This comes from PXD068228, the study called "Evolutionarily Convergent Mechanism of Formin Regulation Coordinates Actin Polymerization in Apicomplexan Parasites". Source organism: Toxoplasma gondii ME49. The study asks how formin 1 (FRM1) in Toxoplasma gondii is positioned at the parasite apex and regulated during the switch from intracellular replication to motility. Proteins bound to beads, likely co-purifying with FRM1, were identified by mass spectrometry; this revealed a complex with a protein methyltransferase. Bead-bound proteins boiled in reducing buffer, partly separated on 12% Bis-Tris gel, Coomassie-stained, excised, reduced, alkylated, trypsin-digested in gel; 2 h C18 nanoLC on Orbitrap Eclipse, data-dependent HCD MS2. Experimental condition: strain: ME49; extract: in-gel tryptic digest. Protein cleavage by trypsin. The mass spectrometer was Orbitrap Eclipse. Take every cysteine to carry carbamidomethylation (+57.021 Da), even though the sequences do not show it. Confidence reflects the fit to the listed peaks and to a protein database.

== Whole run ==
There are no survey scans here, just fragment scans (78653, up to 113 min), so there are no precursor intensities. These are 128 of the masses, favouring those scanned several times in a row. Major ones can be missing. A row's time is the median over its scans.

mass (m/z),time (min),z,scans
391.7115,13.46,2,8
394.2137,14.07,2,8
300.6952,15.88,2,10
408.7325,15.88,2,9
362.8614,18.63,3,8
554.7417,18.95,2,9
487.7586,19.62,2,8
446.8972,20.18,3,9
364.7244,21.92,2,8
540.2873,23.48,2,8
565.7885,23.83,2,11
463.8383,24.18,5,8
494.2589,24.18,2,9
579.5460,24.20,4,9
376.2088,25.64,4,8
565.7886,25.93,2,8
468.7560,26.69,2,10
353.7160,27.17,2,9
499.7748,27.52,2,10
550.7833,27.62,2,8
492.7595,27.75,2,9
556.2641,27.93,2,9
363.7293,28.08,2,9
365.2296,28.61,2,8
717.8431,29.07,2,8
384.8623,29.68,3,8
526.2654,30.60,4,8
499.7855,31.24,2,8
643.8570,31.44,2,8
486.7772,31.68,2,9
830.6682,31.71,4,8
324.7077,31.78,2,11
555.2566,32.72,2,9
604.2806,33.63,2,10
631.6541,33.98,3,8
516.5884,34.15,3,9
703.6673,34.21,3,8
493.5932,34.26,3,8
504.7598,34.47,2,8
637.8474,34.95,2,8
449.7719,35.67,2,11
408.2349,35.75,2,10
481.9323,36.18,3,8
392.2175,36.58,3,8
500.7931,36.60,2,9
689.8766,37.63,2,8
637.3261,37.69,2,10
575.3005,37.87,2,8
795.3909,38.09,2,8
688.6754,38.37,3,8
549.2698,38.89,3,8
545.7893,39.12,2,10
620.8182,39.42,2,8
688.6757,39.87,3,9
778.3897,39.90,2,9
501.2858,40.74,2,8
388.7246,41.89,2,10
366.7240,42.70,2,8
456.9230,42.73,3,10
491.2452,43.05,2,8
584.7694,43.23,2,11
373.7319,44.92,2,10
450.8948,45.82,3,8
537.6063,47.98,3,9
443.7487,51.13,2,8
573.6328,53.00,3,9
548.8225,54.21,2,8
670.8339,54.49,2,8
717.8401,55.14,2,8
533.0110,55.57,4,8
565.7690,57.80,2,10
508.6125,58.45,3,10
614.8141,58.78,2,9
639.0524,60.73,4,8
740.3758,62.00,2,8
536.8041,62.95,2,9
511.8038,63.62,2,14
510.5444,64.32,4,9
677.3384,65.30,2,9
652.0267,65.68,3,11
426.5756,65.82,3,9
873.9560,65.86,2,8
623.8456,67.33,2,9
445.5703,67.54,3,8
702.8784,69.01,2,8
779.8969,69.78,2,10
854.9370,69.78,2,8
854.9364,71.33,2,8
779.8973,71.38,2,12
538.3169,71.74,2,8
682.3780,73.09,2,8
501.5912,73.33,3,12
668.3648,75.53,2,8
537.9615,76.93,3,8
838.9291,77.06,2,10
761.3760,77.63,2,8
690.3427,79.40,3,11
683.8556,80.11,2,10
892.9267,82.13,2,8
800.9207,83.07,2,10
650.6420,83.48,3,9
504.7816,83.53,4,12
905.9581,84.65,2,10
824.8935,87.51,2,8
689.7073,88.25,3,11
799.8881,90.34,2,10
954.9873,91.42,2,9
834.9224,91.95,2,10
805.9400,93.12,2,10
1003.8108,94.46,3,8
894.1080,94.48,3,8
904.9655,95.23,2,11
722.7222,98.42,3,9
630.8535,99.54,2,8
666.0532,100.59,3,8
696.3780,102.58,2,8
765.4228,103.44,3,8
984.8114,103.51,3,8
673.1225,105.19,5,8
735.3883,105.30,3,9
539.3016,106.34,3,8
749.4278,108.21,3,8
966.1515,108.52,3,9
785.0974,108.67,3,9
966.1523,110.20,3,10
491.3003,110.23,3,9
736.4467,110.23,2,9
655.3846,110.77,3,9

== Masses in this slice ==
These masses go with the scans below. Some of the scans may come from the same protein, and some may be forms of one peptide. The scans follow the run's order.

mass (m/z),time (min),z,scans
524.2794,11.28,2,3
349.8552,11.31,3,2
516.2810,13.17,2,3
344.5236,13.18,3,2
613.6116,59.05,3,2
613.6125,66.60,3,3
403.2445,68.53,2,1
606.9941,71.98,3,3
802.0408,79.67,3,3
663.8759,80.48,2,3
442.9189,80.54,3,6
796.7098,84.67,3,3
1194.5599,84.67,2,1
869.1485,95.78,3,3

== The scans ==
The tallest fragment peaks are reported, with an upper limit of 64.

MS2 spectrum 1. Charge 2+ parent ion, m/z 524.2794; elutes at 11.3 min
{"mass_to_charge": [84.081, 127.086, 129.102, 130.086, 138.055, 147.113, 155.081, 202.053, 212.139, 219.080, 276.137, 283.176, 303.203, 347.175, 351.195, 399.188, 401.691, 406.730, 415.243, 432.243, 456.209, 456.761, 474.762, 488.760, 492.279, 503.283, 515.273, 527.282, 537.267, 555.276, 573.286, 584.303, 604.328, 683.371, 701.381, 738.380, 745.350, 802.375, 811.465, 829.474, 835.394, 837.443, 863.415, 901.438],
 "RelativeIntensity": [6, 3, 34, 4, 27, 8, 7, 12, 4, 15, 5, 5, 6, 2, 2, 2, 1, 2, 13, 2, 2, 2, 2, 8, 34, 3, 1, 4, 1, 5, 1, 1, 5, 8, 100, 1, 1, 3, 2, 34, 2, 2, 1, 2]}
Fragment ions:
84.081,imm K-NH3
129.102,y1-H2O
130.086,y1-NH3
147.113,y1
155.081,b2-CH4SO
219.080,b2
276.137,internal M(ox)K
283.176,b3-CH4SO
303.203,y3
347.175,b3
351.195,y7++
399.188,internal PTAE
401.691,b8++
406.730,y8-NH3++
415.243,y8++
432.243,y4
456.209,internal PTAEG
456.761,y9-CH4SO++
488.760,y9++
492.279,parent-CH4SO++
503.283,y5
515.273,parent-H2O++
555.276,internal PTAEGV
604.328,y6
683.371,y7-H2O
701.381,y7
738.380,b8-CH4SO
745.350,b7
802.375,b8
811.465,y8-H2O
829.474,y8
837.443,b9-CH4SO
901.438,b9
Peptide call: AM(ox)KPTAEGVK
Confidence in the match: 99%
Alternative assignments: none close
From: Alkyl hydroperoxide reductase/ Thiol specific antioxidant/ Mal allergen, putative (TGME49_217890, A0A125YNG8)

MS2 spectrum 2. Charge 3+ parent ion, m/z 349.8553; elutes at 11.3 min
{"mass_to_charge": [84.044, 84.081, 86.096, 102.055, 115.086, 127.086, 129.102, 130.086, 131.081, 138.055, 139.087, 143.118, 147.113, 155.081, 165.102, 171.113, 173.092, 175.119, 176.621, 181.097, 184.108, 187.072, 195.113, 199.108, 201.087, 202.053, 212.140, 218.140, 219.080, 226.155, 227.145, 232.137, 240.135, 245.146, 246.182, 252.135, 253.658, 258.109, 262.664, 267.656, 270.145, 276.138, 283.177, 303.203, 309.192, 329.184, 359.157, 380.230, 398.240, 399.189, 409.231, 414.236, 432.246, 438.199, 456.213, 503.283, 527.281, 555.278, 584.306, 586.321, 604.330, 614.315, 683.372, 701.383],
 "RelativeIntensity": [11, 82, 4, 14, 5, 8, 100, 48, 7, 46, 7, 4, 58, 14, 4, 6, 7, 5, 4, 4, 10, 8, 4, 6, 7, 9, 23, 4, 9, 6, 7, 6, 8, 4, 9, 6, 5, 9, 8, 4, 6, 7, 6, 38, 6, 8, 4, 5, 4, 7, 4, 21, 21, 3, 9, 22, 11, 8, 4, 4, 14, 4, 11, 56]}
The same neutral mass as scan 1, at another charge and at about the same time. Recurring here: that scan's b2, y1, y3, y4, y5, y6 and y7.
Fragment ions:
84.044,imm E-H2O
84.081,imm K-NH3
102.055,imm E
129.102,y1-H2O
130.086,y1-NH3
147.113,y1
155.081,b2-CH4SO
219.080,b2
246.182,y2
252.135,internal PTA-H2O
258.109,internal AEG
270.145,internal PTA
283.177,b3-CH4SO
303.203,y3
359.157,internal TAEG
380.230,b4-CH4SO
398.240,internal KPTA
399.189,internal PTAE
414.236,y4-H2O
432.246,y4
456.213,internal PTAEG
503.283,y5
555.278,internal PTAEGV
586.321,y6-H2O
604.330,y6
683.372,y7-H2O
701.383,y7
Peptide call: AM(ox)KPTAEGVK
Confidence in the match: 99%
Alternative assignments: none close
From: Alkyl hydroperoxide reductase/ Thiol specific antioxidant/ Mal allergen, putative (TGME49_217890, A0A125YNG8)

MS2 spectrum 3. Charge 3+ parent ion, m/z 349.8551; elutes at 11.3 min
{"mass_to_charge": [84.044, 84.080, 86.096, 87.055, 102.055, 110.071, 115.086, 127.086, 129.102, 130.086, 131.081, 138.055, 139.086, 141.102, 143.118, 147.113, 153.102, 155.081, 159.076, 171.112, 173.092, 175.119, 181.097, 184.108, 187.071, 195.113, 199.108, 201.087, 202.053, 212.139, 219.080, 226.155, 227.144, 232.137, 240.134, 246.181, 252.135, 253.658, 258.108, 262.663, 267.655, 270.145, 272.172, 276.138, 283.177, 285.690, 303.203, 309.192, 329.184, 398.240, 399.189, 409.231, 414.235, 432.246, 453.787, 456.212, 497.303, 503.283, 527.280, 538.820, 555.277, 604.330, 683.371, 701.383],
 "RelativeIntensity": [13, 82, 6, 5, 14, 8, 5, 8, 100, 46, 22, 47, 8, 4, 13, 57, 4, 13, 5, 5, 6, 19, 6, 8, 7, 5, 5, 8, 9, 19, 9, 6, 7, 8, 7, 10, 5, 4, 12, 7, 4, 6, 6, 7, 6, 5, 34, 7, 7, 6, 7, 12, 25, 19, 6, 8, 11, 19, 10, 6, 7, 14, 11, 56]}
Same precursor as scan 2 and at about the same time. Shared peaks include scan 2's b2, y1, y2, y3, y4, y5, y6 and y7.
Fragment ions:
84.044,imm E-H2O
84.080,imm K-NH3
102.055,imm E
129.102,y1-H2O
130.086,y1-NH3
147.113,y1
155.081,b2-CH4SO
219.080,b2
246.181,y2
252.135,internal PTA-H2O
258.108,internal AEG
270.145,internal PTA
283.177,b3-CH4SO
303.203,y3
398.240,internal KPTA
399.189,internal PTAE
414.235,y4-H2O
432.246,y4
456.212,internal PTAEG
503.283,y5
555.277,internal PTAEGV
604.330,y6
683.371,y7-H2O
701.383,y7
Peptide call: AM(ox)KPTAEGVK
Confidence in the match: 99%
Alternative assignments: none close
From: Alkyl hydroperoxide reductase/ Thiol specific antioxidant/ Mal allergen, putative (TGME49_217890, A0A125YNG8)

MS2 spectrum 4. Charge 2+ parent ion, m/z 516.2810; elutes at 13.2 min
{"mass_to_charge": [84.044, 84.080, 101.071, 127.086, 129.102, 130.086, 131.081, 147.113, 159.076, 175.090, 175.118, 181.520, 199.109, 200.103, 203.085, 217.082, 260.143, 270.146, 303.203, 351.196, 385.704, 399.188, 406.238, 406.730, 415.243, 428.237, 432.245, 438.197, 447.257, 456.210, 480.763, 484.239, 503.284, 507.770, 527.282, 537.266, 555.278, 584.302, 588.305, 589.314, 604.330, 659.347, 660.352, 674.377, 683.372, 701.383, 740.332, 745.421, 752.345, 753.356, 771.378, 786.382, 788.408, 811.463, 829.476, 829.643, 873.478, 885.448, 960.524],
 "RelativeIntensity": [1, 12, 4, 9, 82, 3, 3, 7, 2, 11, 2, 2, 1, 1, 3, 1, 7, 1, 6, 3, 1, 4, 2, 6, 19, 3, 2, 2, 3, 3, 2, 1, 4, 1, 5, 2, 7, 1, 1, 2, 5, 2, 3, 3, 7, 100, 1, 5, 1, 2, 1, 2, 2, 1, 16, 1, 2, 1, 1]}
Relative to scan 3, the neutral mass is about 16.00 Da lighter. Recurring here: scan 3's y1, y3, y4, y5, y6 and y7. Shifted by that mass: that scan's b2 to 203.085.
Fragment ions:
84.044,imm E-H2O
84.080,imm K-NH3
129.102,y1-H2O
130.086,y1-NH3
147.113,y1
175.090,a2
199.109,internal PT
203.085,b2
260.143,internal MK
270.146,internal PTA
303.203,y3
351.196,y7++
399.188,internal PTAE
406.238,y8-H2O++
406.730,y8-NH3++
415.243,y8++
428.237,b4
432.245,y4
456.210,internal PTAEG
480.763,y9++
503.284,y5
507.770,parent-NH3++
555.278,internal PTAEGV
604.330,y6
683.372,y7-H2O
701.383,y7
786.382,b8
811.463,y8-H2O
829.476,y8
885.448,b9
960.524,y9
Peptide call: AMKPTAEGVK
Confidence in the match: 99%
Alternative assignments: none close
From: Alkyl hydroperoxide reductase/ Thiol specific antioxidant/ Mal allergen, putative (TGME49_217890, A0A125YNG8)

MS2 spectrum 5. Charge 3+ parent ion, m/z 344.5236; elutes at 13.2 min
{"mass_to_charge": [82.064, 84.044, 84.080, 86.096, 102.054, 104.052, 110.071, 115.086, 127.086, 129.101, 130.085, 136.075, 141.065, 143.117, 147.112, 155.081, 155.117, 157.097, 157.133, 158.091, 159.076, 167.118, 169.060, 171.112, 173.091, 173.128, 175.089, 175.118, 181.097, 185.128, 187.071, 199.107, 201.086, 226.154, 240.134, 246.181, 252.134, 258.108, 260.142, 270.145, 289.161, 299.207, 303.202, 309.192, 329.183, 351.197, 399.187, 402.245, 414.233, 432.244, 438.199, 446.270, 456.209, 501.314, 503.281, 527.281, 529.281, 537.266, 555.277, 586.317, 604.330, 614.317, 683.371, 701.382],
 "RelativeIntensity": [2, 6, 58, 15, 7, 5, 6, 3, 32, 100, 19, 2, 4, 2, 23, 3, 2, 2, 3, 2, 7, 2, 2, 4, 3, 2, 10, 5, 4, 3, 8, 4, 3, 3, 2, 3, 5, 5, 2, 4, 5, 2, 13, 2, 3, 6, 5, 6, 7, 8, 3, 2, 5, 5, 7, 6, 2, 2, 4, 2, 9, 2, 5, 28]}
The same neutral mass as scan 4, at another charge and at about the same time. Recurring here: that scan's y1, y3, y4, y5, y6, y7 and y7++.
Fragment ions:
84.044,imm E-H2O
84.080,imm K-NH3
102.054,imm E
104.052,imm M
129.101,y1-H2O
130.085,y1-NH3
147.112,y1
175.089,a2
246.181,y2
252.134,internal PTA-H2O
258.108,internal AEG
270.145,internal PTA
303.202,y3
351.197,y7++
399.187,internal PTAE
414.233,y4-H2O
432.244,y4
456.209,internal PTAEG
503.281,y5
529.281,b5
555.277,internal PTAEGV
586.317,y6-H2O
604.330,y6
683.371,y7-H2O
701.382,y7
Peptide call: AMKPTAEGVK
Confidence in the match: 99%
Alternative assignments: none close
From: Alkyl hydroperoxide reductase/ Thiol specific antioxidant/ Mal allergen, putative (TGME49_217890, A0A125YNG8)

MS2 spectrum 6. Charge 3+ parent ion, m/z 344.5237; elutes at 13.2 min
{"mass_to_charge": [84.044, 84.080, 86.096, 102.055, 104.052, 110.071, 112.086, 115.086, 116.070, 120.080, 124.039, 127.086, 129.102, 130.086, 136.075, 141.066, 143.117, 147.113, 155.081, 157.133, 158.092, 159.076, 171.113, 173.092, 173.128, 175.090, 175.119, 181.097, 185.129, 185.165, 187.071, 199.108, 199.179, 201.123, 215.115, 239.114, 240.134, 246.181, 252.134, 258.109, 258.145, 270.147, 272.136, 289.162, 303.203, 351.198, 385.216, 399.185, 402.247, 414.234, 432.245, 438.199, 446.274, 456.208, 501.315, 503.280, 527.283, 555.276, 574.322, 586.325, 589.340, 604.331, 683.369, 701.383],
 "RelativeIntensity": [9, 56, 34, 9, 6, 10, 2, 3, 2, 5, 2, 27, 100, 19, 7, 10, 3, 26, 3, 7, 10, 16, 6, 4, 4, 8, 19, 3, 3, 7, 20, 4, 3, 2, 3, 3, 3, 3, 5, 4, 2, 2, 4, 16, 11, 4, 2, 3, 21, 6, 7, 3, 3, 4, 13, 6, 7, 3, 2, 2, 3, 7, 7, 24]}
The same precursor as scan 5 and at about the same time. The peaks in common include scan 5's y1, y2, y3, y4, y5, y6, y7 and y7++.
Fragment ions:
84.044,imm E-H2O
84.080,imm K-NH3
102.055,imm E
104.052,imm M
129.102,y1-H2O
130.086,y1-NH3
147.113,y1
175.090,a2
246.181,y2
252.134,internal PTA-H2O
258.109,internal AEG
270.147,internal PTA
303.203,y3
351.198,y7++
399.185,internal PTAE
414.234,y4-H2O
432.245,y4
456.208,internal PTAEG
503.280,y5
555.276,internal PTAEGV
586.325,y6-H2O
604.331,y6
683.369,y7-H2O
701.383,y7
Peptide call: AMKPTAEGVK
Confidence in the match: 99%
Alternative assignments: none close
From: Alkyl hydroperoxide reductase/ Thiol specific antioxidant/ Mal allergen, putative (TGME49_217890, A0A125YNG8)

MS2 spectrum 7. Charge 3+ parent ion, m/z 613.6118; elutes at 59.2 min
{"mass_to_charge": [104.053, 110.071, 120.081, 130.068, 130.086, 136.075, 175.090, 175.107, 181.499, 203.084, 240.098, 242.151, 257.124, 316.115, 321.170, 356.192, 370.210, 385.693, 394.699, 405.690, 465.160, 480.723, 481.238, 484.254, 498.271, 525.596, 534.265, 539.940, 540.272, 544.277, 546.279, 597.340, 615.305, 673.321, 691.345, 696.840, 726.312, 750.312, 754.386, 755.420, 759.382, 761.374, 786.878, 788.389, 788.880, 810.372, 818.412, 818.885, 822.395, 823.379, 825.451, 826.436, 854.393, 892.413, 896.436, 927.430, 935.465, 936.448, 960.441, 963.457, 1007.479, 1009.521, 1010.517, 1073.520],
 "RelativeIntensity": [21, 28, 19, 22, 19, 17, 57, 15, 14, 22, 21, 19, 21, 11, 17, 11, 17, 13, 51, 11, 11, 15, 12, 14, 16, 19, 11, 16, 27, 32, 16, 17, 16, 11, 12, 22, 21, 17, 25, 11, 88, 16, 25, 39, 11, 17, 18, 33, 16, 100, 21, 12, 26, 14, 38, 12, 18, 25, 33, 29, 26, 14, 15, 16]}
Fragment ions:
104.053,imm M
110.071,imm H
120.081,imm F
136.075,imm Y
175.090,a2
203.084,b2
316.115,internal AED
465.160,internal EDYG
480.723,y8++
615.305,y11++
696.840,y12++
726.312,y6
750.312,b14-H2O++
759.382,y7-CH4SO
786.878,y14-CH4SO++
810.372,y14-NH3++
818.885,y14++
822.395,y15-CH4SO++
823.379,y7
854.393,y15++
896.436,y8-CH4SO
960.441,y8
1009.521,y9-CH4SO
1010.517,y9-CH4SO 13C
1073.520,y9
Peptide call: MAEDYGVLHPEGM(ox)AFR
Confidence in the match: 99%
Alternative assignments: none close
From: Alkyl hydroperoxide reductase/ Thiol specific antioxidant/ Mal allergen, putative (TGME49_217890, A0A125YNG8)

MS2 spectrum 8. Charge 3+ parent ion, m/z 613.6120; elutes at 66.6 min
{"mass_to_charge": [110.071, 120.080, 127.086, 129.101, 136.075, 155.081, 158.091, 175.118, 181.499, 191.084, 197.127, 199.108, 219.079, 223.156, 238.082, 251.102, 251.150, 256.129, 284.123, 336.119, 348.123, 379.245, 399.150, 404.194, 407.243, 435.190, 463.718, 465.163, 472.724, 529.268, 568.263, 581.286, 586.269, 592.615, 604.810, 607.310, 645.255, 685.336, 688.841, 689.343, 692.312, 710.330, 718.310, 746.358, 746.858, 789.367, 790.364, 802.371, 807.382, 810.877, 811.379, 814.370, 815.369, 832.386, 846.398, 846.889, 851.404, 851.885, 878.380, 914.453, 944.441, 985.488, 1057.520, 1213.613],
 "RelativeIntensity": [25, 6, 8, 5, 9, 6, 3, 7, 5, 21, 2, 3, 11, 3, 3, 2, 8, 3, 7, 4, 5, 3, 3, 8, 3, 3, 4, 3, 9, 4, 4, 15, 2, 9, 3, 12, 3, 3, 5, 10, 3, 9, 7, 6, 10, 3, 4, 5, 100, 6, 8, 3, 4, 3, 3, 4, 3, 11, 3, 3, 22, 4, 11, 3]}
Fragment ions:
110.071,imm H
120.080,imm F
136.075,imm Y
155.081,b2-CH4SO
158.091,y1-NH3
175.118,y1
191.084,a2
219.079,b2
223.156,internal LH-CO
251.150,internal LH
284.123,b3-CH4SO
336.119,internal DYG
348.123,b3
399.150,b4-CH4SO
404.194,y7++
407.243,internal GVLH
435.190,internal DYGV
463.718,y8-H2O++
465.163,internal EDYG
472.724,y8++
529.268,y9++
581.286,y5
607.310,y11++
688.841,y12++
692.312,y6-H2O
710.330,y6
746.358,y13++
789.367,y7-H2O
802.371,y14-NH3++
807.382,y7
810.877,y14++
811.379,y14++ 13C
846.398,y15++
944.441,y8
1057.520,y9
1213.613,y11
Peptide call: M(ox)AEDYGVLHPEGMAFR
Confidence in the match: 99%
Alternative assignments: none close
From: Alkyl hydroperoxide reductase/ Thiol specific antioxidant/ Mal allergen, putative (TGME49_217890, A0A125YNG8)

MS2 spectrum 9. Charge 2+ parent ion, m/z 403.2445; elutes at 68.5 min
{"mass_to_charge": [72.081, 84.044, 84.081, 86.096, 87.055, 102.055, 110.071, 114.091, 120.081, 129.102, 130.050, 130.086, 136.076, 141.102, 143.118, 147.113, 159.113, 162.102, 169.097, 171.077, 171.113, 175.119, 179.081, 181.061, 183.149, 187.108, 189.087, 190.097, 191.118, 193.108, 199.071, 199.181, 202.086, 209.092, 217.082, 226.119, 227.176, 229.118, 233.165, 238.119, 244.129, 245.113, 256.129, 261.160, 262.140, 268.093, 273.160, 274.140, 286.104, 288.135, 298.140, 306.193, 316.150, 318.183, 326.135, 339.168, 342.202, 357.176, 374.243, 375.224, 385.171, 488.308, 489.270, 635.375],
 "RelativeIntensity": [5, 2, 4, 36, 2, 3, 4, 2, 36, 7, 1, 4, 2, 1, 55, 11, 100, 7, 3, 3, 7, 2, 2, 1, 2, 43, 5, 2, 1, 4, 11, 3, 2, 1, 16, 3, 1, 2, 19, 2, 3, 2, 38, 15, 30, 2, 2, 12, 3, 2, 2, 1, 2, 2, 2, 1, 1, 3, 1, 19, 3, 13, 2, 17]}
Fragment ions:
84.081,imm K-NH3
86.096,imm L/I
120.081,imm F
129.102,y1-H2O
130.086,y1-NH3
143.118,a2
147.113,y1
171.113,b2
244.129,y2-H2O
245.113,y2-NH3
262.140,y2
318.183,b3
342.202,internal LID
374.243,internal LFL
375.224,y3
488.308,y4
489.270,internal FLID
635.375,y5
Peptide call: GLFLIDK
Confidence in the match: 80%
Alternative assignments: none close
From: Alkyl hydroperoxide reductase/ Thiol specific antioxidant/ Mal allergen, putative (TGME49_217890, A0A125YNG8), if the peptide is right

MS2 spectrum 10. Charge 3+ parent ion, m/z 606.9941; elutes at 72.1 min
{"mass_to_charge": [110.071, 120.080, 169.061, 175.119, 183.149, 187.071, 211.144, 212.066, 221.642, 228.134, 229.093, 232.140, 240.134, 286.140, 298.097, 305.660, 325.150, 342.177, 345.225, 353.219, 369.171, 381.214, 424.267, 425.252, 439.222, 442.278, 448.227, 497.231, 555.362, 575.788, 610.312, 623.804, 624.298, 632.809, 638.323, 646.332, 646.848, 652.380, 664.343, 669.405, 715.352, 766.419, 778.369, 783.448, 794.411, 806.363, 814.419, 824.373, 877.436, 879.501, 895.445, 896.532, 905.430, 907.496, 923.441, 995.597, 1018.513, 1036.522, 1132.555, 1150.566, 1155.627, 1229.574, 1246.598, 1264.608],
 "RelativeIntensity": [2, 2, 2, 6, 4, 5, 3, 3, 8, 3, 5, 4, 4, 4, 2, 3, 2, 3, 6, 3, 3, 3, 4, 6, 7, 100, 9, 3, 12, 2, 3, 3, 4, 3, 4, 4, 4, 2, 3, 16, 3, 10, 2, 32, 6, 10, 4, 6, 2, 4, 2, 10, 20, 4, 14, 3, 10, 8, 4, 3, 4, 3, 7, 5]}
Fragment ions:
110.071,imm H
169.061,b2-H2O
175.119,y1
183.149,internal LP-CO
187.071,b2
211.144,internal LP
221.642,y4++
228.134,internal IN
229.093,internal NN
232.140,y2
286.140,b3
298.097,internal HC
342.177,internal INN
345.225,y3
381.214,b4-H2O
424.267,y4-H2O
425.252,y4-NH3
442.278,y4
555.362,y5
575.788,b10++
623.804,b11-H2O++
624.298,b11-NH3++
632.809,b11++
646.332,b6-H2O
646.848,y11++
652.380,y6-NH3
664.343,b6
669.405,y6
766.419,y7-NH3
783.448,y7
806.363,b7-H2O
814.419,b15-NH3++
824.373,b7
879.501,y8-NH3
895.445,a8
896.532,y8
905.430,b8-H2O
923.441,b8
995.597,y9
1018.513,b9-H2O
1036.522,b9
1132.555,b10-H2O
1150.566,b10
1155.627,y10
1246.598,b11-H2O
1264.608,b11
Peptide call: EGVLQHCVINNLPLGR
Confidence in the match: 99%
Alternative assignments: none close
From: Alkyl hydroperoxide reductase/ Thiol specific antioxidant/ Mal allergen, putative (TGME49_217890, A0A125YNG8)

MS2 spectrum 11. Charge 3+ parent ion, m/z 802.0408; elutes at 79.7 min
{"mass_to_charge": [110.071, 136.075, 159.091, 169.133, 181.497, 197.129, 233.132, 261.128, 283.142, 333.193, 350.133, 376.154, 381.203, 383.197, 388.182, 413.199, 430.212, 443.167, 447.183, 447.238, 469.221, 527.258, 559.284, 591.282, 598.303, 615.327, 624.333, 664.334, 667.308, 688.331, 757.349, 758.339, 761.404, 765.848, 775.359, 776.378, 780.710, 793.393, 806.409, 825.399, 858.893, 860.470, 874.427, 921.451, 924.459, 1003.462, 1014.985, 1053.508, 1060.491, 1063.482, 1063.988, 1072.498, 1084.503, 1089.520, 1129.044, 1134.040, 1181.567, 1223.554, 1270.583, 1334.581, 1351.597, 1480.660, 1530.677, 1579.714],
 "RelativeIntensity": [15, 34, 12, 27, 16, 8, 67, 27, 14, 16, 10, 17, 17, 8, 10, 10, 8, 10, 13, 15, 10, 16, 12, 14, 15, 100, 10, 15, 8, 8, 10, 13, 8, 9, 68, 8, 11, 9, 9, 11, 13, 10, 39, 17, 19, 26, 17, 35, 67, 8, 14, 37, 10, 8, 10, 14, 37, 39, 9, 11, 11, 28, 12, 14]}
Fragment ions:
110.071,imm H
136.075,imm Y
159.091,imm W
197.129,b2-CH4SO
233.132,a2
261.128,b2
283.142,internal PAN
333.193,y2
350.133,internal YGE
376.154,b3
388.182,y6++
413.199,b7++
430.212,y3-NH3
447.183,b4
447.238,y3
469.221,internal PANW
527.258,b9++
591.282,b10++
598.303,y5-NH3
615.327,y5
624.333,b6-CH4SO
667.308,y11-H2O++
688.331,b6
757.349,b13-NH3++
758.339,y6-NH3
765.848,b13++
775.359,y6
780.710,parent-CH4SO+++
825.399,b7
858.893,y14++
874.427,y7
924.459,b8
1003.462,y8
1014.985,y17++
1053.508,b9
1060.491,y9
1063.482,y18-H2O++
1063.988,y18-NH3++
1072.498,y18++
1129.044,y19++
1181.567,b10
1223.554,y10
1334.581,y11-NH3
1351.597,y11
1480.660,y12
1530.677,b13
1579.714,y13
Peptide call: M(ox)LDALQHVEQYGEVCPANWK
Confidence in the match: 99%
Alternative assignments: none close
From: Alkyl hydroperoxide reductase/ Thiol specific antioxidant/ Mal allergen, putative (TGME49_217890, A0A125YNG8)

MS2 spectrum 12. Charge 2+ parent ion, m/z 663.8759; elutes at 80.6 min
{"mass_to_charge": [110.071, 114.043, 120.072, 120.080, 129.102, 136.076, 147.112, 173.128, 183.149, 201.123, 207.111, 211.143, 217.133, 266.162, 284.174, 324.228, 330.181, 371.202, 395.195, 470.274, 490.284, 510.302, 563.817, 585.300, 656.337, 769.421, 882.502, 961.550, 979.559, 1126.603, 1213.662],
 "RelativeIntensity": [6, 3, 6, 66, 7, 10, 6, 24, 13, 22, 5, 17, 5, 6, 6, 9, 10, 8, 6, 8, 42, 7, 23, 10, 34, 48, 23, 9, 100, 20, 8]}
Fragment ions:
110.071,imm H
120.080,imm F
129.102,y1-H2O
147.112,y1
173.128,a2
183.149,internal PL-CO
201.123,b2
211.143,internal PL
266.162,y2-H2O
284.174,y2
324.228,internal PLL
330.181,b3-H2O
371.202,y3
470.274,y4
490.284,y9++
563.817,y10++
585.300,y5
656.337,y6
769.421,y7
882.502,y8
961.550,y9-H2O
979.559,y9
1213.662,y11
Peptide call: ISFPLLADVSHK
Confidence in the match: 99%
Alternative assignments: none close
From: Alkyl hydroperoxide reductase/ Thiol specific antioxidant/ Mal allergen, putative (TGME49_217890, A0A125YNG8)

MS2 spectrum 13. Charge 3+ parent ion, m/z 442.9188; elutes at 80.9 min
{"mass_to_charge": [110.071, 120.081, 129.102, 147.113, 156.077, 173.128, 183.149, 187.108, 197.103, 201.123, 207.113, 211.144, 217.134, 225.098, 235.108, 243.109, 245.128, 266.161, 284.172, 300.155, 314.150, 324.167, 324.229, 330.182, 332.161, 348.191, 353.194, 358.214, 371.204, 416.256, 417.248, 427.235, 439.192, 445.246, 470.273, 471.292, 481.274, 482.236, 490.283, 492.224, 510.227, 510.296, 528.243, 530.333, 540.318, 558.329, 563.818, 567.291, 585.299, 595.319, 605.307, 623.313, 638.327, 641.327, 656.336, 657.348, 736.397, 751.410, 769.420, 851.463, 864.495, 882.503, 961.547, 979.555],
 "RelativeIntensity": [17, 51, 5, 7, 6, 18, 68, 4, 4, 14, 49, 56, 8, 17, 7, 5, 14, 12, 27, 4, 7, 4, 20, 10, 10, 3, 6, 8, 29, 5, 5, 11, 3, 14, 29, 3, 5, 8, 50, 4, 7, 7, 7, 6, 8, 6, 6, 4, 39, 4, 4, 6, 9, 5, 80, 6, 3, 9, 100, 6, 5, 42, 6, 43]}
The same neutral mass as scan 12, at another charge and at about the same time. Shared peaks include scan 12's y4, y5, y6, y7, y8, y9, y9++ and y10++.
Fragment ions:
110.071,imm H
120.081,imm F
129.102,y1-H2O
147.113,y1
173.128,a2
183.149,internal PL-CO
187.108,internal VS
197.103,internal SH-CO
201.123,b2
207.113,internal SF-CO
211.144,internal PL
217.134,internal FP-CO
225.098,internal SH
235.108,internal SF
245.128,internal FP
266.161,y2-H2O
284.172,y2
300.155,internal LAD
314.150,internal SFP-H2O
324.167,internal VSH
324.229,internal PLL
330.182,b3-H2O
332.161,internal SFP
348.191,b3
353.194,y3-H2O
358.214,internal FPL
371.204,y3
417.248,a4
427.235,b4-H2O
439.192,internal DVSH
445.246,b4
470.273,y4
481.274,y9-H2O++
490.283,y9++
510.296,internal PLLAD
530.333,a5
540.318,b5-H2O
558.329,b5
563.818,y10++
567.291,y5-H2O
585.299,y5
638.327,y6-H2O
656.336,y6
751.410,y7-H2O
769.420,y7
864.495,y8-H2O
882.503,y8
961.547,y9-H2O
979.555,y9
Peptide call: ISFPLLADVSHK
Confidence in the match: 99%
Alternative assignments: none close
From: Alkyl hydroperoxide reductase/ Thiol specific antioxidant/ Mal allergen, putative (TGME49_217890, A0A125YNG8)

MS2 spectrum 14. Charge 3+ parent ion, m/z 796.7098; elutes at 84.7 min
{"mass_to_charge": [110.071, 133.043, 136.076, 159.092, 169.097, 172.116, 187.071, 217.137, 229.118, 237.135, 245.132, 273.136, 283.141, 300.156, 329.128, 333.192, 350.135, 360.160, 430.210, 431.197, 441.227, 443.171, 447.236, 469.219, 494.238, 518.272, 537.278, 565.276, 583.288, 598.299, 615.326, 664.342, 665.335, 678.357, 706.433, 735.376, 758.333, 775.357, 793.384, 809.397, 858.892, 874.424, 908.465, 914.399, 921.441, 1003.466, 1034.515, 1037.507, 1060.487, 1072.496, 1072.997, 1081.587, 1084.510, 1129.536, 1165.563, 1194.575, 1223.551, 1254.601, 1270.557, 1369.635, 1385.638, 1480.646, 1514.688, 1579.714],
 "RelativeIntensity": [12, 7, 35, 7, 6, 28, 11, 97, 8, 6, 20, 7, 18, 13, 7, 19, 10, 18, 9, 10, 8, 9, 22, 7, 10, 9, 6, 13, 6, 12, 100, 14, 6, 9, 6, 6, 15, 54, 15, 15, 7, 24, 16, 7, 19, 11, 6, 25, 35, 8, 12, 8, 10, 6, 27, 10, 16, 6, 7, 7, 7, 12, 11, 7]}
Against scan 11, the neutral mass is about 15.99 Da lighter. Recurring here: scan 11's y7, y8, y9, y10, y12, y13, y14++ and y18++. Shifted by that mass: that scan's b2 to 245.132, b3 to 360.160, b4 to 431.197, b7 to 809.397, b8 to 908.465.
Fragment ions:
110.071,imm H
133.043,imm C(cam)
136.076,imm Y
159.092,imm W
169.097,internal PA
187.071,internal DA
217.137,a2
229.118,internal LD
237.135,internal HV
245.132,b2
283.141,internal PAN
300.156,internal LDA
329.128,internal CPA
333.192,y2
350.135,internal YGE
360.160,b3
430.210,y3-NH3
431.197,b4
443.171,internal CPAN
447.236,y3
469.219,internal PANW
494.238,internal QHVE
518.272,y4
583.288,b10++
598.299,y5-NH3
615.326,y5
758.333,y6-NH3
775.357,y6
809.397,b7
858.892,y14++
874.424,y7
908.465,b8
914.399,y15-NH3++
1003.466,y8
1037.507,b9
1060.487,y9
1072.496,y18++
1072.997,y18++ 13C
1165.563,b10
1223.551,y10
1385.638,b12
1480.646,y12
1514.688,b13
1579.714,y13
Peptide call: MLDALQHVEQYGEVCPANWK
Confidence in the match: 99%
Alternative assignments: none close
From: Alkyl hydroperoxide reductase/ Thiol specific antioxidant/ Mal allergen, putative (TGME49_217890, A0A125YNG8)

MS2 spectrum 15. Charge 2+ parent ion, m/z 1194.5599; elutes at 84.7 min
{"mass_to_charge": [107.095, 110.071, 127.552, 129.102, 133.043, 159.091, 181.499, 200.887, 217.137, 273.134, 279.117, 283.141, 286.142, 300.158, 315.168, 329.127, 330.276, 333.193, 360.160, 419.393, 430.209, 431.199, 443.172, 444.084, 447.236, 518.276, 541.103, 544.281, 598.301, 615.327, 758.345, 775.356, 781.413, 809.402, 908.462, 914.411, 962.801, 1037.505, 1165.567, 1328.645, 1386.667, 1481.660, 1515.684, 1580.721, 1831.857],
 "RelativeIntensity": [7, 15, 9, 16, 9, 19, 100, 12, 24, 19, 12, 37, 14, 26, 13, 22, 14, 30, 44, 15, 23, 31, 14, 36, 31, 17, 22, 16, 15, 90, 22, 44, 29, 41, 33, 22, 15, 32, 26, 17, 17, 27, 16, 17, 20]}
The same neutral mass as scan 14, in a different charge state and at about the same time. The peaks in common include scan 14's b8, b9, b10, y2, y3, y4, y5 and y6.
Fragment ions:
110.071,imm H
129.102,y1-H2O
133.043,imm C(cam)
159.091,imm W
217.137,a2
283.141,internal PAN
286.142,internal GEV
300.158,internal LDA
329.127,internal CPA
333.193,y2
360.160,b3
430.209,y3-NH3
431.199,b4
443.172,internal CPAN
447.236,y3
518.276,y4
544.281,b5
598.301,y5-NH3
615.327,y5
775.356,y6
809.402,b7
908.462,b8
914.411,y15-NH3++
1037.505,b9
1165.567,b10
1328.645,b11
Peptide call: MLDALQHVEQYGEVCPANWK
Confidence in the match: 99%
Alternative assignments: none close
From: Alkyl hydroperoxide reductase/ Thiol specific antioxidant/ Mal allergen, putative (TGME49_217890, A0A125YNG8)

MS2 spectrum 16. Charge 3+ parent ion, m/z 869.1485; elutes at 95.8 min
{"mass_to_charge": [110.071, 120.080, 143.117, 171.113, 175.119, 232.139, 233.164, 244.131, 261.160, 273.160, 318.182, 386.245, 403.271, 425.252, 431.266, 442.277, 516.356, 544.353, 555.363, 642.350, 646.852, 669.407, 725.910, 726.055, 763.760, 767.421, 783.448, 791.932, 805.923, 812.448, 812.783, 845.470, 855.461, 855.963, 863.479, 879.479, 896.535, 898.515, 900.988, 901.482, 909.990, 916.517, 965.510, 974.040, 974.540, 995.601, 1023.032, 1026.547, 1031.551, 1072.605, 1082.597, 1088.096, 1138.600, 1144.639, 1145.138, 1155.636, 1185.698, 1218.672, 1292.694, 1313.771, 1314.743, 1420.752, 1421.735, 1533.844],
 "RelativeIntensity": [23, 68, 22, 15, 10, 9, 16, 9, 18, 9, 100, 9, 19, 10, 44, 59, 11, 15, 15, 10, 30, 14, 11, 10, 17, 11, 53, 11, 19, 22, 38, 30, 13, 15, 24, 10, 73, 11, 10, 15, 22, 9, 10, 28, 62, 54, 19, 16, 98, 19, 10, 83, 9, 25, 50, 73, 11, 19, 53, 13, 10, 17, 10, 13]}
Against scan 10, this peptide measures about 786.46 Da heavier. The peaks in common include scan 10's y4, y5, y6, y7, y8, y9, y10 and y11++. Moved by the same mass: scan 10's b3 to 1072.605 (b10 here).
Fragment ions:
110.071,imm H
120.080,imm F
143.117,a2
171.113,b2
175.119,y1
232.139,y2
233.164,internal LF-CO
244.131,internal DK
261.160,internal LF
318.182,b3
403.271,a4
425.252,y4-NH3
431.266,b4
442.277,y4
516.356,a5
544.353,b5
555.363,y5
646.852,y11++
669.407,y6
725.910,b13++
767.421,y13++
783.448,y7
805.923,b14++
812.448,y21+++
812.783,y21+++ 13C
845.470,y15++
855.461,b15++
855.963,b15++ 13C
863.479,parent-NH3+++
896.535,y8
898.515,b8-H2O
900.988,y16-H2O++
901.482,y16-NH3++
909.990,y16++
916.517,b8
965.510,y17-NH3++
974.040,y17++
974.540,y17++ 13C
995.601,y9
1023.032,y18-NH3++
1031.551,y18++
1072.605,b10
1082.597,b19++
1088.096,y19++
1138.600,y10-NH3
1144.639,y20++
1145.138,y20++ 13C
1155.636,y10
1185.698,b11
1292.694,y11
1313.771,b12
1420.752,y12
1533.844,y13
Peptide call: GLFLIDKEGVLQHCVINNLPLGR
Confidence in the match: 99%
Alternative assignments: none close
From: Alkyl hydroperoxide reductase/ Thiol specific antioxidant/ Mal allergen, putative (TGME49_217890, A0A125YNG8)

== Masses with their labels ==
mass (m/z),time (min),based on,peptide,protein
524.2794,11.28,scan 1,AM(ox)KPTAEGVK,"Alkyl hydroperoxide reductase/ Thiol specific antioxidant/ Mal allergen, putative (A0A125YNG8)"
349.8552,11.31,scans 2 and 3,AM(ox)KPTAEGVK,"Alkyl hydroperoxide reductase/ Thiol specific antioxidant/ Mal allergen, putative (A0A125YNG8)"
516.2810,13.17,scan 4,AMKPTAEGVK,"Alkyl hydroperoxide reductase/ Thiol specific antioxidant/ Mal allergen, putative (A0A125YNG8)"
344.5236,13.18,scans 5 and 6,AMKPTAEGVK,"Alkyl hydroperoxide reductase/ Thiol specific antioxidant/ Mal allergen, putative (A0A125YNG8)"
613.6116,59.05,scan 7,MAEDYGVLHPEGM(ox)AFR,"Alkyl hydroperoxide reductase/ Thiol specific antioxidant/ Mal allergen, putative (A0A125YNG8)"
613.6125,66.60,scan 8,M(ox)AEDYGVLHPEGMAFR,"Alkyl hydroperoxide reductase/ Thiol specific antioxidant/ Mal allergen, putative (A0A125YNG8)"
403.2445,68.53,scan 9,GLFLIDK (uncertain),"Alkyl hydroperoxide reductase/ Thiol specific antioxidant/ Mal allergen, putative (A0A125YNG8), if the peptide is right"
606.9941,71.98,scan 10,EGVLQHCVINNLPLGR,"Alkyl hydroperoxide reductase/ Thiol specific antioxidant/ Mal allergen, putative (A0A125YNG8)"
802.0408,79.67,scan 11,M(ox)LDALQHVEQYGEVCPANWK,"Alkyl hydroperoxide reductase/ Thiol specific antioxidant/ Mal allergen, putative (A0A125YNG8)"
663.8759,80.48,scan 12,ISFPLLADVSHK,"Alkyl hydroperoxide reductase/ Thiol specific antioxidant/ Mal allergen, putative (A0A125YNG8)"
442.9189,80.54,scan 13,ISFPLLADVSHK,"Alkyl hydroperoxide reductase/ Thiol specific antioxidant/ Mal allergen, putative (A0A125YNG8)"
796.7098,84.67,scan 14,MLDALQHVEQYGEVCPANWK,"Alkyl hydroperoxide reductase/ Thiol specific antioxidant/ Mal allergen, putative (A0A125YNG8)"
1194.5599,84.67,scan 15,MLDALQHVEQYGEVCPANWK,"Alkyl hydroperoxide reductase/ Thiol specific antioxidant/ Mal allergen, putative (A0A125YNG8)"
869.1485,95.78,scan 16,GLFLIDKEGVLQHCVINNLPLGR,"Alkyl hydroperoxide reductase/ Thiol specific antioxidant/ Mal allergen, putative (A0A125YNG8)"

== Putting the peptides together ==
- Scans 1, 2, 3, 4, 5, 6, 7, 8, 10, 11, 12, 13, 14, 15 and 16: 6 peptides of Alkyl hydroperoxide reductase/ Thiol specific antioxidant/ Mal allergen, putative (TGME49_217890, A0A125YNG8). These scans cover residues 99-149, 157-176 and 181-190 of its 196 residues. Scan 9 may belong here too.